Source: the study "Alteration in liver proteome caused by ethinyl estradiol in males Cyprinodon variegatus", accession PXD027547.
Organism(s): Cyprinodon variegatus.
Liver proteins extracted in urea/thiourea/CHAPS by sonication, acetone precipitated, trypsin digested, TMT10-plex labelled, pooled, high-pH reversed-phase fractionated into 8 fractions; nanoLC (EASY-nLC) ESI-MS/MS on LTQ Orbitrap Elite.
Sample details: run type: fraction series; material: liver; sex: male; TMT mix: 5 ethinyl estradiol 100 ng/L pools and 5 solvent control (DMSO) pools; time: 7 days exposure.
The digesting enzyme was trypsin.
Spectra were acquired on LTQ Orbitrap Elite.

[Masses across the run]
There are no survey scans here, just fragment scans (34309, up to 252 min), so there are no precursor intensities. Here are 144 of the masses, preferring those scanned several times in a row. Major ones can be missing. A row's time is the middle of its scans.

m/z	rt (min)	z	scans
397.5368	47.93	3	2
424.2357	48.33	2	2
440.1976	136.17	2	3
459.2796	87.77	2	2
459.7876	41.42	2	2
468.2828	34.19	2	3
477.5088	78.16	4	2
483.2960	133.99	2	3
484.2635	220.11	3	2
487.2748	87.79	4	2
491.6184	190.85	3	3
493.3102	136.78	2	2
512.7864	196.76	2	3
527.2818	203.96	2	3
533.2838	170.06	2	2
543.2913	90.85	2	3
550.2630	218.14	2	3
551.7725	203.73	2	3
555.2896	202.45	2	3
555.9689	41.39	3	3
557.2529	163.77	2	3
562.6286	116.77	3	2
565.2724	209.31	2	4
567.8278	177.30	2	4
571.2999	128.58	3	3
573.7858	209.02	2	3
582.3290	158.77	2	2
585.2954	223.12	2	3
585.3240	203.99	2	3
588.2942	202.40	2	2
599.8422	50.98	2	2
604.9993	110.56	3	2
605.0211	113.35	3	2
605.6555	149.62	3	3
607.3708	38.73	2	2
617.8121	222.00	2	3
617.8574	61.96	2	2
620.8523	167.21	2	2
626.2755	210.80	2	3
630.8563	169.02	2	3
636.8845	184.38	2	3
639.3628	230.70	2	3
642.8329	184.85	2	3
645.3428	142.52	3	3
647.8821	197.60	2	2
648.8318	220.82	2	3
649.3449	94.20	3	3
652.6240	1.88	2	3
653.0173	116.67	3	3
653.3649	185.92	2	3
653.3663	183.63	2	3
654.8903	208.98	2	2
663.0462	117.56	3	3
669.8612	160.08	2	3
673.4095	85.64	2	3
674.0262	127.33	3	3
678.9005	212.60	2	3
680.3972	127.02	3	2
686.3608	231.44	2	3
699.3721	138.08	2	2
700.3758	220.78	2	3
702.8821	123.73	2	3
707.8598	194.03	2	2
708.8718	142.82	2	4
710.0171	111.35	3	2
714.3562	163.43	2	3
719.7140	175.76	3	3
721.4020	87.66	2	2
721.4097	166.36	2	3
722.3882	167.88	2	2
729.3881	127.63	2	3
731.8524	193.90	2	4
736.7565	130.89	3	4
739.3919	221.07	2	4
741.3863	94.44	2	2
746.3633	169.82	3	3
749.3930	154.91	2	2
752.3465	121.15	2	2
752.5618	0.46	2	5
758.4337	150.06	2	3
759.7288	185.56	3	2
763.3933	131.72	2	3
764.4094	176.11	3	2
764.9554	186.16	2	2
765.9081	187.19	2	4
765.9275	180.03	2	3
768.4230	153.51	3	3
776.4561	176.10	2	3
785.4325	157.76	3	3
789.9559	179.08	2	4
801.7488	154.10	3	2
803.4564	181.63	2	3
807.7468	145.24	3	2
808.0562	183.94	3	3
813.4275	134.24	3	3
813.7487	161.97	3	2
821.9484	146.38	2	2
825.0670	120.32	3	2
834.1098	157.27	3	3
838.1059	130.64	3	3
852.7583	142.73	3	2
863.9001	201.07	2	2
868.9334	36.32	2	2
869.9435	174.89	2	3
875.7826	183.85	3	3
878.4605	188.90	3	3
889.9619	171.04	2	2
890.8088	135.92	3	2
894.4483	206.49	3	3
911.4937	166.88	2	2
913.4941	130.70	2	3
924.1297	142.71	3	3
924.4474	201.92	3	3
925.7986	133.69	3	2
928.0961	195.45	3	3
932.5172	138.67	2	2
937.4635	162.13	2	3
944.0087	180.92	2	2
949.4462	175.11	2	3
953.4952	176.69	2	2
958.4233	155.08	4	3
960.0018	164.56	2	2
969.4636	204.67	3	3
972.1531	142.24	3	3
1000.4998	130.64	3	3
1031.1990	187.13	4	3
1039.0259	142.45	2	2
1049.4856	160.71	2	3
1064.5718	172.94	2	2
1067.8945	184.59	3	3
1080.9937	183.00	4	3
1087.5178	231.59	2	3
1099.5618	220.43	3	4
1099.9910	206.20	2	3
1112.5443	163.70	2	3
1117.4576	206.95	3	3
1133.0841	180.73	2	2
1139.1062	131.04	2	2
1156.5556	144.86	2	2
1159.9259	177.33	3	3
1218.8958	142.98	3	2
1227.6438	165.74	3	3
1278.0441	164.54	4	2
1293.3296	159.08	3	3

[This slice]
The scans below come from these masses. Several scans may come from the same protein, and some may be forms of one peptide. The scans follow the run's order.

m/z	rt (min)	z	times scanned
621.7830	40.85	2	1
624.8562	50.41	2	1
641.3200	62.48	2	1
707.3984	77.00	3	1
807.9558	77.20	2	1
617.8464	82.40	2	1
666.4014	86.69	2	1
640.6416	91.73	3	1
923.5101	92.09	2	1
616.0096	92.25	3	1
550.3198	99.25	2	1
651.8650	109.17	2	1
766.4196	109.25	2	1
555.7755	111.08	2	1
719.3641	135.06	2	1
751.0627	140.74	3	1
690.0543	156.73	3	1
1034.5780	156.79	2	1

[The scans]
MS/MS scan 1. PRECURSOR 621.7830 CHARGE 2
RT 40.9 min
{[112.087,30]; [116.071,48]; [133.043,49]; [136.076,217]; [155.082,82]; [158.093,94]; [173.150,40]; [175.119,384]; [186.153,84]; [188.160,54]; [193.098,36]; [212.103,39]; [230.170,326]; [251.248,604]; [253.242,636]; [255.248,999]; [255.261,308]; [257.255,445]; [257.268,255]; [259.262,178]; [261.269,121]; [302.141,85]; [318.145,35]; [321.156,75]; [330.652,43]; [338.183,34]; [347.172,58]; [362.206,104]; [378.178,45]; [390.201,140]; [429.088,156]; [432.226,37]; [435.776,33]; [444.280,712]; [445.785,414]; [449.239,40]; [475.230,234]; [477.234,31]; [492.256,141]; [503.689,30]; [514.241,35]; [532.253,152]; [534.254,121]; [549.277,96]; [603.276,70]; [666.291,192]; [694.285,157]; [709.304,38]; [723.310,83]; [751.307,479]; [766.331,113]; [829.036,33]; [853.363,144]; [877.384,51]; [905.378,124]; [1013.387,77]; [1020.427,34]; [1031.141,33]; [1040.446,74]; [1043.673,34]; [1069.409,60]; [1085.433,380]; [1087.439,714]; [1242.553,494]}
Proposed peptide: (tmt)-C(cam)SGC(cam)GPGYR [firm]
Assignments:
1242.55,prec
751.31,b5
175.12,y1
230.17,tag ion
475.23,y4-NH3
136.08,imm. Y
666.29,a4
694.29,b4
532.25,y5-NH3
853.36,y8
492.26,y4
390.20,b1
905.38,b7
534.25,b3
766.33,y7
362.21,a1
549.28,y5
158.09,y1-NH3
723.31,a5
321.16,y2-NH3
877.38,a7
133.04,imm. C(cam)
378.18,y3-NH3
449.24,a2
212.10,internal GPG
709.30,y6
318.15,internal PGY
338.18,y2
477.23,b2
112.09,imm. R-NH3

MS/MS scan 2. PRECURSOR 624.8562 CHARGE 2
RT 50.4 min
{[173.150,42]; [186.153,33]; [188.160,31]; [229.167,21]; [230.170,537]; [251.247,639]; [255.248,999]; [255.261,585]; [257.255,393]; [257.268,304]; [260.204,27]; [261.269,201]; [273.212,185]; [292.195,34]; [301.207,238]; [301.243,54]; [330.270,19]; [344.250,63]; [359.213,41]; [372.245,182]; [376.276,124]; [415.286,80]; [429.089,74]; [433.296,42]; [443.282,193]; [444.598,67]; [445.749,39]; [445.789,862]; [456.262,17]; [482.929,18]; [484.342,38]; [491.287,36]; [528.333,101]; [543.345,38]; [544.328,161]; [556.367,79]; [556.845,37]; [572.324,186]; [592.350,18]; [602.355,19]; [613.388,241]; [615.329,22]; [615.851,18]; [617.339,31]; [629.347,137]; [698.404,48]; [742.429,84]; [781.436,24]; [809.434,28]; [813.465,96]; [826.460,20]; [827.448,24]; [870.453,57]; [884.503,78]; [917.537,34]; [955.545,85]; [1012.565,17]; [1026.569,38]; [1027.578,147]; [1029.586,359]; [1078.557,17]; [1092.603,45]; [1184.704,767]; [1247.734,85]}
Proposed peptide: (tmt)-AAAEGPM(ox)K(tmt) [firm]
Assignments:
230.17,tag ion
613.39,y4-CH4SO
301.21,b1
443.28,b3
572.32,b4
273.21,a1
372.25,b2
544.33,a4
629.35,b5
376.28,y1
813.47,y6-CH4SO
742.43,y5-CH4SO
415.29,a3
556.37,y3-CH4SO
884.50,y7-CH4SO
344.25,a2
809.43,b7-CH4SO
602.36,y3-H2O
615.85,prec-H2O++

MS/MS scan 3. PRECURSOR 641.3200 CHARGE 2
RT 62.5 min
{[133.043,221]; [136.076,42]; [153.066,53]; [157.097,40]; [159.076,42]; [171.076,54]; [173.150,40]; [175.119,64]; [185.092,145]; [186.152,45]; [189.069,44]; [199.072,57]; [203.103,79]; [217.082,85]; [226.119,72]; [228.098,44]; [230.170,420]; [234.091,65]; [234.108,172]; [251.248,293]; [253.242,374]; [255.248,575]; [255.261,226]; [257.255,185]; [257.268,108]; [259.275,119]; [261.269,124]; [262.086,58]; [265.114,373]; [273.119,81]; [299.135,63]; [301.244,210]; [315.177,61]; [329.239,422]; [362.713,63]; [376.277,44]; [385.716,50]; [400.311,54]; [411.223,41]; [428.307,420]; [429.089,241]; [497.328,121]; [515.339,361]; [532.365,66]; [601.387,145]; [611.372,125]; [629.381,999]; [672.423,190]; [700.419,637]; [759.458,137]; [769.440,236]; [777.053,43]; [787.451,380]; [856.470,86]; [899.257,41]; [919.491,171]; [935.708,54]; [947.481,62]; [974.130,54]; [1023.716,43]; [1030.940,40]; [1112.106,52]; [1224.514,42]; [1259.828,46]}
Proposed peptide: (tmt)-VVSNASC(cam)TTN [firm]
Assignments:
629.38,b4
700.42,b5
329.24,b1
230.17,tag ion
428.31,b2
787.45,b6
515.34,b3
769.44,b6-H2O
133.04,imm. C(cam)
301.24,a1
672.42,a5
234.11,y2
919.49,a7
185.09,internal TT-H2O
601.39,a4
759.46,a6
611.37,b4-H2O
497.33,b3-H2O
217.08,y2-NH3
273.12,internal SNA
203.10,internal TT
234.09,internal C(cam)T-CO
947.48,b7
262.09,internal C(cam)T
400.31,a2
159.08,internal AS

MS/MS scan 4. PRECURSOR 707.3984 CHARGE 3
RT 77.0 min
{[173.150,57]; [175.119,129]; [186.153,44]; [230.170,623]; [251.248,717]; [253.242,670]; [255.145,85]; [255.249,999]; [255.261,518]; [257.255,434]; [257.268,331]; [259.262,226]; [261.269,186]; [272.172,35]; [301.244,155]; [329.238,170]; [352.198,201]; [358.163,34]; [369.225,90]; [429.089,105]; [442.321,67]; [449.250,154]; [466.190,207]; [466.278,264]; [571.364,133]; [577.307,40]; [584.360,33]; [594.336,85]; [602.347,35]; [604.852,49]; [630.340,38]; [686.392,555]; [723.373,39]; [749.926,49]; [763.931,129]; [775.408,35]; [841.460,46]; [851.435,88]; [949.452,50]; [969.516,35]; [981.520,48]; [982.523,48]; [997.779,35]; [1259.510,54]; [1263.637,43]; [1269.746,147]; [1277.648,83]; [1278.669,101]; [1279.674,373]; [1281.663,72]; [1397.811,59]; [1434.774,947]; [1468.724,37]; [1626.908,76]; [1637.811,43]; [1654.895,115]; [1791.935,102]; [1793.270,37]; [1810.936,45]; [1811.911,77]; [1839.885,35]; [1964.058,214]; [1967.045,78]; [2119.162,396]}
Proposed peptide: (tmt)-VLEDPEK(tmt)QEQPPPR [firm]
Assignments:
1434.77,y10
230.17,tag ion
686.39,b4
466.28,y4
352.20,y3-NH3
329.24,b1
301.24,a1
449.25,y4-NH3
1269.75,b7
571.36,b3
175.12,y1
763.93,b9++
1654.90,b10
1791.94,y13
369.23,y3
851.44,y7
255.15,y2-NH3
594.34,y5
1626.91,a10
442.32,b2
1397.81,b8
604.85,y8++
841.46,internal PEK(tmt)QE
577.31,y5-NH3
723.37,y6
272.17,y2
969.52,internal PEK(tmt)QEQ
775.41,y11++
358.16,internal LED
584.36,internal PEK(tmt)

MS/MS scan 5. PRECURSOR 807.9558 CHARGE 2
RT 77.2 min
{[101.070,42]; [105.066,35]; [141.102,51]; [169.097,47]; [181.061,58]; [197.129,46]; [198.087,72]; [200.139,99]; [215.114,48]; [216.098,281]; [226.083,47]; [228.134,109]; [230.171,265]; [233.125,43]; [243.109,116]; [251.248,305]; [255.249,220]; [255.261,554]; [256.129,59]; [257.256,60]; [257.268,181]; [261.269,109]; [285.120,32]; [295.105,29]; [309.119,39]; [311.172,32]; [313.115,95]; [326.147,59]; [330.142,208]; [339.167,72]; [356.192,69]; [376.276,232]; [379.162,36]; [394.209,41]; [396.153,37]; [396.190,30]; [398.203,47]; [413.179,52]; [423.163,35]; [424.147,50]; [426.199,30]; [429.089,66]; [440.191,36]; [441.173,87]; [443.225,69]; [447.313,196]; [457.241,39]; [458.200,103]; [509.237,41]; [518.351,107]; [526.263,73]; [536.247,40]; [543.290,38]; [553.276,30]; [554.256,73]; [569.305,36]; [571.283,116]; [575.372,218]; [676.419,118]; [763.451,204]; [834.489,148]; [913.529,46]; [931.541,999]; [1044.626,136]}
Proposed peptide: GASQNIIPASTGAAK(tmt) [firm]
Assignments:
931.54,y8
216.10,b3
230.17,tag ion
376.28,y1
575.37,y4
330.14,internal SQN
763.45,y6
447.31,y2
834.49,y7
1044.63,y9
676.42,y5
571.28,b6
243.11,internal QN
228.13,internal NI
518.35,y3
458.20,b5
200.14,internal NI-CO
441.17,b5-NH3
554.26,b6-NH3
198.09,b3-H2O
443.23,internal SQNI
356.19,internal QNI
326.15,b4-H2O
256.13,internal PAS
141.10,internal PA-CO
215.11,internal QN-CO
169.10,internal PA
913.53,y8-H2O
101.07,a2
543.29,a6
440.19,b5-H2O
553.28,b6-H2O

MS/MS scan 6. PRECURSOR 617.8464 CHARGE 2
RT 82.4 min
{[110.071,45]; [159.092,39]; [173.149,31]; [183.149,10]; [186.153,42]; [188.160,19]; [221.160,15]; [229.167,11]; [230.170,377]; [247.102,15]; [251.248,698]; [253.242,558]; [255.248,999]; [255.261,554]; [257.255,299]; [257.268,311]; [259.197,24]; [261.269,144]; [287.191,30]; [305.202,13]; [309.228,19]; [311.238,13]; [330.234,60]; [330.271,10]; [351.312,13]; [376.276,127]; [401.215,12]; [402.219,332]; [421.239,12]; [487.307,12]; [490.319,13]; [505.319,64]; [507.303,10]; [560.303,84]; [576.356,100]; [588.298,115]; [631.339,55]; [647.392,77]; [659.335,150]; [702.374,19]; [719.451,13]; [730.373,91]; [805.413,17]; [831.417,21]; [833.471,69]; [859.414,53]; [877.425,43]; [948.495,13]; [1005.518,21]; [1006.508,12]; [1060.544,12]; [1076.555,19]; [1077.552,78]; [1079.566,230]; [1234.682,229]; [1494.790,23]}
Proposed peptide: (tmt)-GDWAAEK(tmt) [firm]
Assignments:
230.17,tag ion
402.22,b2
1234.68,prec
659.34,b4
376.28,y1
588.30,b3
576.36,y3
730.37,b5
560.30,a3
647.39,y4
833.47,y5
505.32,y2
631.34,a4
859.41,b6
159.09,imm. W
287.19,b1
259.20,a1
831.42,a6
702.37,a5
948.50,y6
487.31,y2-H2O

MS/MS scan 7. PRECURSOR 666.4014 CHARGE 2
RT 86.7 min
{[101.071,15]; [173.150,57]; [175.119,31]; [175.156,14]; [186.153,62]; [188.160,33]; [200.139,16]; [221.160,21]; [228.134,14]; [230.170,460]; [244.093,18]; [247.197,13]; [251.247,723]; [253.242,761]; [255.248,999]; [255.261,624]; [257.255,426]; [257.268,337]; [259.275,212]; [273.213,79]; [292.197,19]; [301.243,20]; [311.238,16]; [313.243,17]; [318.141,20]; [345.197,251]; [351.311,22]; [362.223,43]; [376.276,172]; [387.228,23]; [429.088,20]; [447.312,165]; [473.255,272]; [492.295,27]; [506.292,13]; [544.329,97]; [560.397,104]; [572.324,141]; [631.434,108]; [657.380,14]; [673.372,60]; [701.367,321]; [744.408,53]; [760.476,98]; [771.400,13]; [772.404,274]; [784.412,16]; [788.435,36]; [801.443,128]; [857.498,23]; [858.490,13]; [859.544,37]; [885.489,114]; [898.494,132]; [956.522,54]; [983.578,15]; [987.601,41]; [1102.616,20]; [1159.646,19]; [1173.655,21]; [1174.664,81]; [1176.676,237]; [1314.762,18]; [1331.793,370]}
Proposed peptide: (tmt)-DQVEALAK(tmt) [firm]
Assignments:
230.17,tag ion
1331.79,prec
701.37,b4
772.40,b5
473.26,b2
345.20,b1
376.28,y1
447.31,y2
572.32,b3
885.49,b6
631.43,y4
560.40,y3
760.48,y5
544.33,a3
673.37,a4
956.52,b7
744.41,a5
987.60,y7
859.54,y6
857.50,a6
101.07,imm. Q

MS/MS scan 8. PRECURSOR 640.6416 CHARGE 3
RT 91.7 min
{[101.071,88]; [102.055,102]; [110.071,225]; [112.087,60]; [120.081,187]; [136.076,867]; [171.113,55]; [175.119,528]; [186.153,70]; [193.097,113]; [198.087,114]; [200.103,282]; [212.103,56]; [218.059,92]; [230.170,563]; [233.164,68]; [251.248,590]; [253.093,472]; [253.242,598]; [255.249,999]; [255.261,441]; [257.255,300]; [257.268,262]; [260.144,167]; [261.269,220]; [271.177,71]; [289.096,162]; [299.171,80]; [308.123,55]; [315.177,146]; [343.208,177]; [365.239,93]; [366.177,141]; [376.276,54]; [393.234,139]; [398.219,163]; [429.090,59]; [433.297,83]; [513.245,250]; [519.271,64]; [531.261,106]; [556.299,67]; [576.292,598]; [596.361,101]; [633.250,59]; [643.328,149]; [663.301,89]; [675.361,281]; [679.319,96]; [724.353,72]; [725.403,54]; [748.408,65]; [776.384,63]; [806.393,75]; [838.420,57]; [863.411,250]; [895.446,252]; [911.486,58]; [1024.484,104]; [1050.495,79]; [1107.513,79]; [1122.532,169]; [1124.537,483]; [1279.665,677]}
Proposed peptide: FLHDPNATEGYVGC(cam)ALR [firm]
Assignments:
136.08,imm. Y
576.29,y5
175.12,y1
675.36,y6
895.45,y8
513.25,b4
110.07,imm. H
120.08,imm. F
398.22,b3
289.10,internal GC(cam)A
366.18,internal LHD
1024.48,y9
102.06,imm. E
271.18,y2-NH3
233.16,a2
519.27,y4
112.09,imm. R-NH3
838.42,y7

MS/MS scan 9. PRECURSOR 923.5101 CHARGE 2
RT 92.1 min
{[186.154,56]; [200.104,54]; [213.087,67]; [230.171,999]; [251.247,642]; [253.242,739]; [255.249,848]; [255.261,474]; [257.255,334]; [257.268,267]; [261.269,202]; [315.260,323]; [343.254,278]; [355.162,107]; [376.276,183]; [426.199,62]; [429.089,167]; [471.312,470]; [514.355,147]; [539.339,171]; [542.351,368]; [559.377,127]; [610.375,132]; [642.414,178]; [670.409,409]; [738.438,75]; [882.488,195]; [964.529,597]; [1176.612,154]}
Proposed peptide: (tmt)-IQAQPDPEQAYK(tmt) [firm]
Assignments:
230.17,tag ion
964.53,y6
471.31,b2
670.41,b4
542.35,b3
315.26,a1
343.25,b1
882.49,b6
376.28,y1
642.41,a4
539.34,y2
1176.61,y8
514.36,a3
610.38,y3
355.16,internal PEQ
738.44,y4
426.20,internal PEQA

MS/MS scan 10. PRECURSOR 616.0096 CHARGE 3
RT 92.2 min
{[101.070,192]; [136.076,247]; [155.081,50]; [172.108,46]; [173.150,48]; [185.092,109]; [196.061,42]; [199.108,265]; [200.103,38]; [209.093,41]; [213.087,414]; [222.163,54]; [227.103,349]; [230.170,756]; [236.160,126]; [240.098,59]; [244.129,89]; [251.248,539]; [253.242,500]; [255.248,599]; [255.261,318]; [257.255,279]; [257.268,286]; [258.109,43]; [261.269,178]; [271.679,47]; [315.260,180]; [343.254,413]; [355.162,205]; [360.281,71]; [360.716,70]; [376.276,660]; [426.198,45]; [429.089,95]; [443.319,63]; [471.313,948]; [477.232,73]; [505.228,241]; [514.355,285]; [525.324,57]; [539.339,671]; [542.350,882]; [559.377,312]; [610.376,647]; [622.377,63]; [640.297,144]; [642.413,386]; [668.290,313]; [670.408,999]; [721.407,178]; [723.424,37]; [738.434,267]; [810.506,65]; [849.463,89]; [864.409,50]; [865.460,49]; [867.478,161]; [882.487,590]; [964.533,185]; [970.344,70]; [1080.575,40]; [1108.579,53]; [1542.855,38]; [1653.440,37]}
The same neutral mass as scan 9, in a different charge state and at about the same time. Shared peaks include that scan's b3, b4, b6, y1, y2, y3, y4 and y6.
Proposed peptide: (tmt)-IQAQPDPEQAYK(tmt) [firm]
Assignments:
670.41,b4
471.31,b2
542.35,b3
230.17,tag ion
539.34,y2
376.28,y1
610.38,y3
882.49,b6
213.09,internal PD
343.25,b1
642.41,a4
227.10,internal PE
514.36,a3
738.43,y4
199.11,internal PE-CO
136.08,imm. Y
355.16,internal PEQ
101.07,imm. Q
964.53,y6
315.26,a1
721.41,y4-NH3
867.48,y5
185.09,internal PD-CO
849.46,y5-H2O
443.32,a2
240.10,internal EQ-H2O
525.32,b3-NH3
1108.58,b8
865.46,b6-NH3
172.11,internal QA-CO
426.20,internal PEQA
258.11,internal EQ
209.09,internal PE-H2O
200.10,internal QA

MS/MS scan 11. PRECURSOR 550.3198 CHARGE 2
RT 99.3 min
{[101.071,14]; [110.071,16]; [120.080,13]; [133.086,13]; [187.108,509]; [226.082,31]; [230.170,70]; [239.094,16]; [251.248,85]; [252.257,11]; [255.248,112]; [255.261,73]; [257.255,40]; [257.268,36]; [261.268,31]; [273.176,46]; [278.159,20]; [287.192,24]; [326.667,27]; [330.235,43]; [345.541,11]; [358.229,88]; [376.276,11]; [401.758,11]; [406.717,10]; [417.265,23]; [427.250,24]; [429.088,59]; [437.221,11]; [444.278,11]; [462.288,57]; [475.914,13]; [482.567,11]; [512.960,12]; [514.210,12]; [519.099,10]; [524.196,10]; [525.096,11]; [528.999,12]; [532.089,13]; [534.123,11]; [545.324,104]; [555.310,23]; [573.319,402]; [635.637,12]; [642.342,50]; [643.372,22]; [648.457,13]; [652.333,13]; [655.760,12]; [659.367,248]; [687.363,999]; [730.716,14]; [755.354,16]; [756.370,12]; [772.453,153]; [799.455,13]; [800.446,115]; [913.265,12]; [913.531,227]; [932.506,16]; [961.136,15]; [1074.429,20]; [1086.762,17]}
Proposed peptide: (tmt)-GASQNIIPA [firm]
Assignments:
687.36,b5
187.11,y2
573.32,b4
659.37,a5
913.53,b7
772.45,a6
800.45,b6
545.32,a4
358.23,b2
230.17,tag ion
330.24,a2
427.25,b3-H2O
287.19,b1
417.27,a3
555.31,b4-H2O
101.07,imm. Q

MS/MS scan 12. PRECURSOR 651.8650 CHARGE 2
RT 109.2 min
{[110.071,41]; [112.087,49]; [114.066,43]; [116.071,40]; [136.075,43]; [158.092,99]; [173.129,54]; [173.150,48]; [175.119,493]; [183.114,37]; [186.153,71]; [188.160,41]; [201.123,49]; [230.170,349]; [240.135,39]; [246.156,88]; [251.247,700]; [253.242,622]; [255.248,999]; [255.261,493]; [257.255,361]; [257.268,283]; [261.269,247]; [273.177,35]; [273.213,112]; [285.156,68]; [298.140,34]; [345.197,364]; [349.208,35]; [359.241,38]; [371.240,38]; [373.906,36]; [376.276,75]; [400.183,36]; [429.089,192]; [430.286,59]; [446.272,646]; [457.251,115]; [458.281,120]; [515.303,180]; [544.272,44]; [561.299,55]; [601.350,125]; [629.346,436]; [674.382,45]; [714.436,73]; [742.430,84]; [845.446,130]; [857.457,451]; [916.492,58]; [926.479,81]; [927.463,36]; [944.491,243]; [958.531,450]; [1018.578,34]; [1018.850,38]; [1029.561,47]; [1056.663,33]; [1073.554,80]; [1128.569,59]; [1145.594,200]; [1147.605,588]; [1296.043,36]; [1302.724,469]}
Proposed peptide: (tmt)-DLGNLDSIAR [firm]
Assignments:
446.27,y4
175.12,y1
1302.72,prec
857.46,b6
958.53,y9
629.35,b4
345.20,b1
230.17,tag ion
944.49,b7
515.30,b3
845.45,y8
601.35,a4
458.28,b2
158.09,y1-NH3
246.16,y2
742.43,b5
926.48,b7-H2O
714.44,a5
285.16,internal LGN
430.29,a2
916.49,a7
561.30,y5
112.09,imm. R-NH3
674.38,y6
544.27,y5-NH3
359.24,y3
400.18,internal GNLD
927.46,b7-NH3

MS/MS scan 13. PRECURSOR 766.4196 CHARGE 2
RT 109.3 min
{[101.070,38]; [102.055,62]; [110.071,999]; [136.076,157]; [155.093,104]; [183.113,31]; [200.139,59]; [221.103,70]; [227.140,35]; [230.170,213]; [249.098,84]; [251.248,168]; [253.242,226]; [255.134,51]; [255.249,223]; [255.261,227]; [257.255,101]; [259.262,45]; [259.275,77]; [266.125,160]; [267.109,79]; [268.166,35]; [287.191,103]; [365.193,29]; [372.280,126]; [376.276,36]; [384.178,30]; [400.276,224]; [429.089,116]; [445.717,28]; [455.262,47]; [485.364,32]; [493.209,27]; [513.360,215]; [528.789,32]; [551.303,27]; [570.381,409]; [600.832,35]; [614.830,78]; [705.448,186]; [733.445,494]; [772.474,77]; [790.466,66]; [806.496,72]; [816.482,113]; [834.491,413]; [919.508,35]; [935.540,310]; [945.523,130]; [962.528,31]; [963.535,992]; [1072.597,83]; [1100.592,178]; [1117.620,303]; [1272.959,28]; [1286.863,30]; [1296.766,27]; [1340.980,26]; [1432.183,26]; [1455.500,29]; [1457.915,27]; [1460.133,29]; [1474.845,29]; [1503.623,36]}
Proposed peptide: (tmt)-GILGYTEHQVVS [firm]
Assignments:
110.07,imm. H
963.54,b7
733.45,b5
834.49,b6
570.38,b4
935.54,a7
400.28,b2
513.36,b3
230.17,tag ion
705.45,a5
1100.59,b8
266.13,internal HQ
136.08,imm. Y
945.52,b7-H2O
372.28,a2
816.48,b6-H2O
287.19,b1
249.10,internal EH-H2O
1072.60,a8
267.11,internal EH
614.83,b9++
806.50,a6
102.06,imm. E
101.07,imm. Q
485.36,a3
365.19,internal HQV

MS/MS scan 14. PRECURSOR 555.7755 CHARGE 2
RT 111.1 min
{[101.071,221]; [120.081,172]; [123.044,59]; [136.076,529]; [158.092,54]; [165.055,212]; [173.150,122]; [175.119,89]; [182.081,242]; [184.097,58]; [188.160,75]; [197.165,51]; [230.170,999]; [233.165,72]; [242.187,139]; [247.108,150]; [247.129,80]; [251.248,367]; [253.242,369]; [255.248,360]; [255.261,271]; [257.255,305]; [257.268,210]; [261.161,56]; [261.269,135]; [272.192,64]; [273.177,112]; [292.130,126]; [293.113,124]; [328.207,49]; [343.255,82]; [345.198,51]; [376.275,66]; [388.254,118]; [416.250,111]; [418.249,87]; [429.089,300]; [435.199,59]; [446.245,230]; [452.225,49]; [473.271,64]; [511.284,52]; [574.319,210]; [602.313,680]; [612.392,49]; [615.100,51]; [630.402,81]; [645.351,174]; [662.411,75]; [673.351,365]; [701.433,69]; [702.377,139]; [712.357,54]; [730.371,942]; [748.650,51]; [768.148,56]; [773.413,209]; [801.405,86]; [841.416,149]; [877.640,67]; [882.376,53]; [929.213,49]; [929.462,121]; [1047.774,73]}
Proposed peptide: (tmt)-WGEAGAQY [firm]
Assignments:
230.17,tag ion
730.37,b5
602.31,b3
136.08,imm. Y
673.35,b4
182.08,y1
101.07,imm. Q
574.32,a3
773.41,a6
645.35,a4
702.38,a5
292.13,y2-H2O
293.11,y2-NH3
929.46,b7
388.25,a1
416.25,b1
801.41,b6
473.27,b2
712.36,b5-H2O

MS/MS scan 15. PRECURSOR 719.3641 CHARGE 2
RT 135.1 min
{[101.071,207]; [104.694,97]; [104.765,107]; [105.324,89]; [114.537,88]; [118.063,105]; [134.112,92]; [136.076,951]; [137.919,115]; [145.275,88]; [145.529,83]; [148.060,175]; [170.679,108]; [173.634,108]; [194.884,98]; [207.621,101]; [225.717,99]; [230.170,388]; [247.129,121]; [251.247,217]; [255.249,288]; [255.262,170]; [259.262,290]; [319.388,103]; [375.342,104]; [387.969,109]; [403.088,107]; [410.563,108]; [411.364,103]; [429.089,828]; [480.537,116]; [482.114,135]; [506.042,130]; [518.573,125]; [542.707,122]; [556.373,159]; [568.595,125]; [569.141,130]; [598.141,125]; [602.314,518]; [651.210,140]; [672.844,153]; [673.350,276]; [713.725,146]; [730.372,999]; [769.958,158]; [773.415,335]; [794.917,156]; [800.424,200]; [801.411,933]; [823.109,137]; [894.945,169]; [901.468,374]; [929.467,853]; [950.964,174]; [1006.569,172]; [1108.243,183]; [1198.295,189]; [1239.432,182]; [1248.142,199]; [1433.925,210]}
Against scan 14, the neutral mass is about 327.18 Da heavier. The peaks in common include scan 14's b3, b4, b5, b6 and b7.
Proposed peptide: (tmt)-WGEAGAQYVVE [firm]
Assignments:
730.37,b5
136.08,imm. Y
801.41,b6
929.47,b7
602.31,b3
230.17,tag ion
901.47,a7
773.42,a6
673.35,b4
101.07,imm. Q
148.06,y1
247.13,y2

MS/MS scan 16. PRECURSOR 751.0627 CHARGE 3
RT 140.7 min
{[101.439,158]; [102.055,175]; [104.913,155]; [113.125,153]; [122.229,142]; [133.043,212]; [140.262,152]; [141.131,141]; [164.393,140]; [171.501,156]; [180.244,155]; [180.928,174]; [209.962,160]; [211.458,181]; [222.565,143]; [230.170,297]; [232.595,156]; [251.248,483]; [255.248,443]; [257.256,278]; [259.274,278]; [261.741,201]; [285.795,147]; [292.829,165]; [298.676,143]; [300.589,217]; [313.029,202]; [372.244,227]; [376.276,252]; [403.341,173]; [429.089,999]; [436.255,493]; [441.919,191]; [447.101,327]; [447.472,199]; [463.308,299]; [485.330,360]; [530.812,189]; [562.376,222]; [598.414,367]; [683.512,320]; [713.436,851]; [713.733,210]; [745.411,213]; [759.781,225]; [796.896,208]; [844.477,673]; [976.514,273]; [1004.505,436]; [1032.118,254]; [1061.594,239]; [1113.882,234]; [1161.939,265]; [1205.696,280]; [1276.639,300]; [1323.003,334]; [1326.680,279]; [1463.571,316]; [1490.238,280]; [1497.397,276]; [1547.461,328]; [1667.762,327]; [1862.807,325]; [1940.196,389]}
Proposed peptide: (tmt)-AALLDMC(cam)EGQEELVSK(tmt) [firm]
Assignments:
713.44,b5
844.48,b6
1004.51,b7
598.41,b4
485.33,b3
463.31,y2
230.17,tag ion
976.51,a7
376.28,y1
1061.59,y7
372.24,b2
562.38,y3
133.04,imm. C(cam)
102.06,imm. E

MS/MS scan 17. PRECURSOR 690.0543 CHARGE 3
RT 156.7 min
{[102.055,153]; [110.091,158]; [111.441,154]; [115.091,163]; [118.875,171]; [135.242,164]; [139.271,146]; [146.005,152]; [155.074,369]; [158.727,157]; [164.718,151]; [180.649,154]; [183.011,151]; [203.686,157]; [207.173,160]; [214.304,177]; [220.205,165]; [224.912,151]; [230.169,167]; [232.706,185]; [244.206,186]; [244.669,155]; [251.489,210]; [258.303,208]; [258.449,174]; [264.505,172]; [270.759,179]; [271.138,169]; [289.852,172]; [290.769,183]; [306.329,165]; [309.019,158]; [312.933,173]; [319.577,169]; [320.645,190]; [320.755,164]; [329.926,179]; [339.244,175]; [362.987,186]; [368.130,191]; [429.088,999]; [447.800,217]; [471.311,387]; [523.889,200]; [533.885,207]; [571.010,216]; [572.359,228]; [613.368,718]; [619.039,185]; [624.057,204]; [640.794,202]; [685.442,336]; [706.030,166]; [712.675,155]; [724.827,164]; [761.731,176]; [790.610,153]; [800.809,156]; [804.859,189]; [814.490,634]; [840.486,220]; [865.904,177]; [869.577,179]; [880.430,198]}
Proposed peptide: (tmt)-LQTLELGEDGGIPLEVR [good]
Assignments:
613.37,y5
814.49,b5
471.31,b2
685.44,b4
572.36,b3
840.49,y8
230.17,tag ion
102.06,imm. E

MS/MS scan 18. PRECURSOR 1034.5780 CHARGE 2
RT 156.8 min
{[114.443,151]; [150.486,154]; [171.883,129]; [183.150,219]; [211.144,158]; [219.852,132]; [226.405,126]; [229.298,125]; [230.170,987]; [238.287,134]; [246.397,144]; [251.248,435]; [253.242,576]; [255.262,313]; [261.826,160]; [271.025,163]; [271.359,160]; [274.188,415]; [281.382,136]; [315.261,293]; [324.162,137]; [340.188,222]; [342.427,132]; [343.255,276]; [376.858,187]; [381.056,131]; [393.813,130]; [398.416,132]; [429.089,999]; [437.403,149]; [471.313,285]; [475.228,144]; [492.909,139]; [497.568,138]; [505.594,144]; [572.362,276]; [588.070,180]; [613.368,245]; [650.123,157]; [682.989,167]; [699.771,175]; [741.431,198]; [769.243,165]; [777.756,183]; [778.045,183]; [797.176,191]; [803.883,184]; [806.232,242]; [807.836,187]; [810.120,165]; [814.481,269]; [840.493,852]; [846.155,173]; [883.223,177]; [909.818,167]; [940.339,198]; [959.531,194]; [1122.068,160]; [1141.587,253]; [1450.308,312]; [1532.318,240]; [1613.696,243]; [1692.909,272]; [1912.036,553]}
Same neutral mass as scan 17, at another charge and at about the same time. Shared peaks include that scan's b2, b3, b5, y5 and y8.
Proposed peptide: (tmt)-LQTLELGEDGGIPLEVR [firm]
Assignments:
230.17,tag ion
840.49,y8
274.19,y2
315.26,a1
471.31,b2
343.26,b1
572.36,b3
814.48,b5
1141.59,y11
613.37,y5
340.19,internal PLE

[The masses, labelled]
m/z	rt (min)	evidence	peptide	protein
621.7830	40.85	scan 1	(tmt)-C(cam)SGC(cam)GPGYR	Methanethiol oxidase (A0A3Q2CXJ8)
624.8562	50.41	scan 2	(tmt)-AAAEGPM(ox)K(tmt)	Glyceraldehyde-3-phosphate dehydrogenase (A0A3Q2G876)
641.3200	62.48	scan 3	(tmt)-VVSNASC(cam)TTN	Glyceraldehyde-3-phosphate dehydrogenase (A0A3Q2G876)
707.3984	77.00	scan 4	(tmt)-VLEDPEK(tmt)QEQPPPR	Methanethiol oxidase (A0A3Q2CXJ8)
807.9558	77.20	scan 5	GASQNIIPASTGAAK(tmt)	Glyceraldehyde-3-phosphate dehydrogenase (A0A3Q2G876)
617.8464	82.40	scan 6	(tmt)-GDWAAEK(tmt)	Methanethiol oxidase (A0A3Q2CXJ8)
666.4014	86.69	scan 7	(tmt)-DQVEALAK(tmt)	Dehydrogenase/reductase SDR family member 6 (A0A3Q2CY95)
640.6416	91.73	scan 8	FLHDPNATEGYVGC(cam)ALR	Methanethiol oxidase (A0A3Q2CXJ8)
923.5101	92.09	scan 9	(tmt)-IQAQPDPEQAYK(tmt)	Dehydrogenase/reductase SDR family member 6 (A0A3Q2CY95)
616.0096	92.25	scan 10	(tmt)-IQAQPDPEQAYK(tmt)	Dehydrogenase/reductase SDR family member 6 (A0A3Q2CY95)
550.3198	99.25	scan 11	(tmt)-GASQNIIPA	Glyceraldehyde-3-phosphate dehydrogenase (A0A3Q2G876)
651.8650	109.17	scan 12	(tmt)-DLGNLDSIAR	Family with sequence similarity 120 member C (A0A3Q2CRZ1)
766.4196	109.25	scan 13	(tmt)-GILGYTEHQVVS	Glyceraldehyde-3-phosphate dehydrogenase (A0A3Q2G876)
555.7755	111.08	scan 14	(tmt)-WGEAGAQY	Glyceraldehyde-3-phosphate dehydrogenase (A0A3Q2G876)
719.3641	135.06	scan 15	(tmt)-WGEAGAQYVVE	Glyceraldehyde-3-phosphate dehydrogenase (A0A3Q2G876)
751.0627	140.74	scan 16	(tmt)-AALLDMC(cam)EGQEELVSK(tmt)	Family with sequence similarity 120 member C (A0A3Q2CRZ1)
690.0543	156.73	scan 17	(tmt)-LQTLELGEDGGIPLEVR	Methanethiol oxidase (A0A3Q2CXJ8)
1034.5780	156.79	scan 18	(tmt)-LQTLELGEDGGIPLEVR	Methanethiol oxidase (A0A3Q2CXJ8)

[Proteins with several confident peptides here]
- Scans 1, 4, 6, 8, 17 and 18: 5 peptides of Methanethiol oxidase (A0A3Q2CXJ8). These scans cover residues 4-12, 238-271, 283-289 and 363-376 of its 472 residues.
- Scans 2, 3, 5, 11, 13, 14 and 15: 7 peptides of Glyceraldehyde-3-phosphate dehydrogenase (A0A3Q2G876). These scans cover residues 85-95, 144-153, 199-213 and 262-281 of its 333 residues.
- Scans 7, 9 and 10: 2 peptides of Dehydrogenase/reductase SDR family member 6 (A0A3Q2CY95). These scans cover residues 63-70 and 189-200 of its 245 residues.
- Scans 12 and 16: 2 peptides of Family with sequence similarity 120 member C (A0A3Q2CRZ1). These scans cover residues 309-318 and 798-813 of its 1033 residues.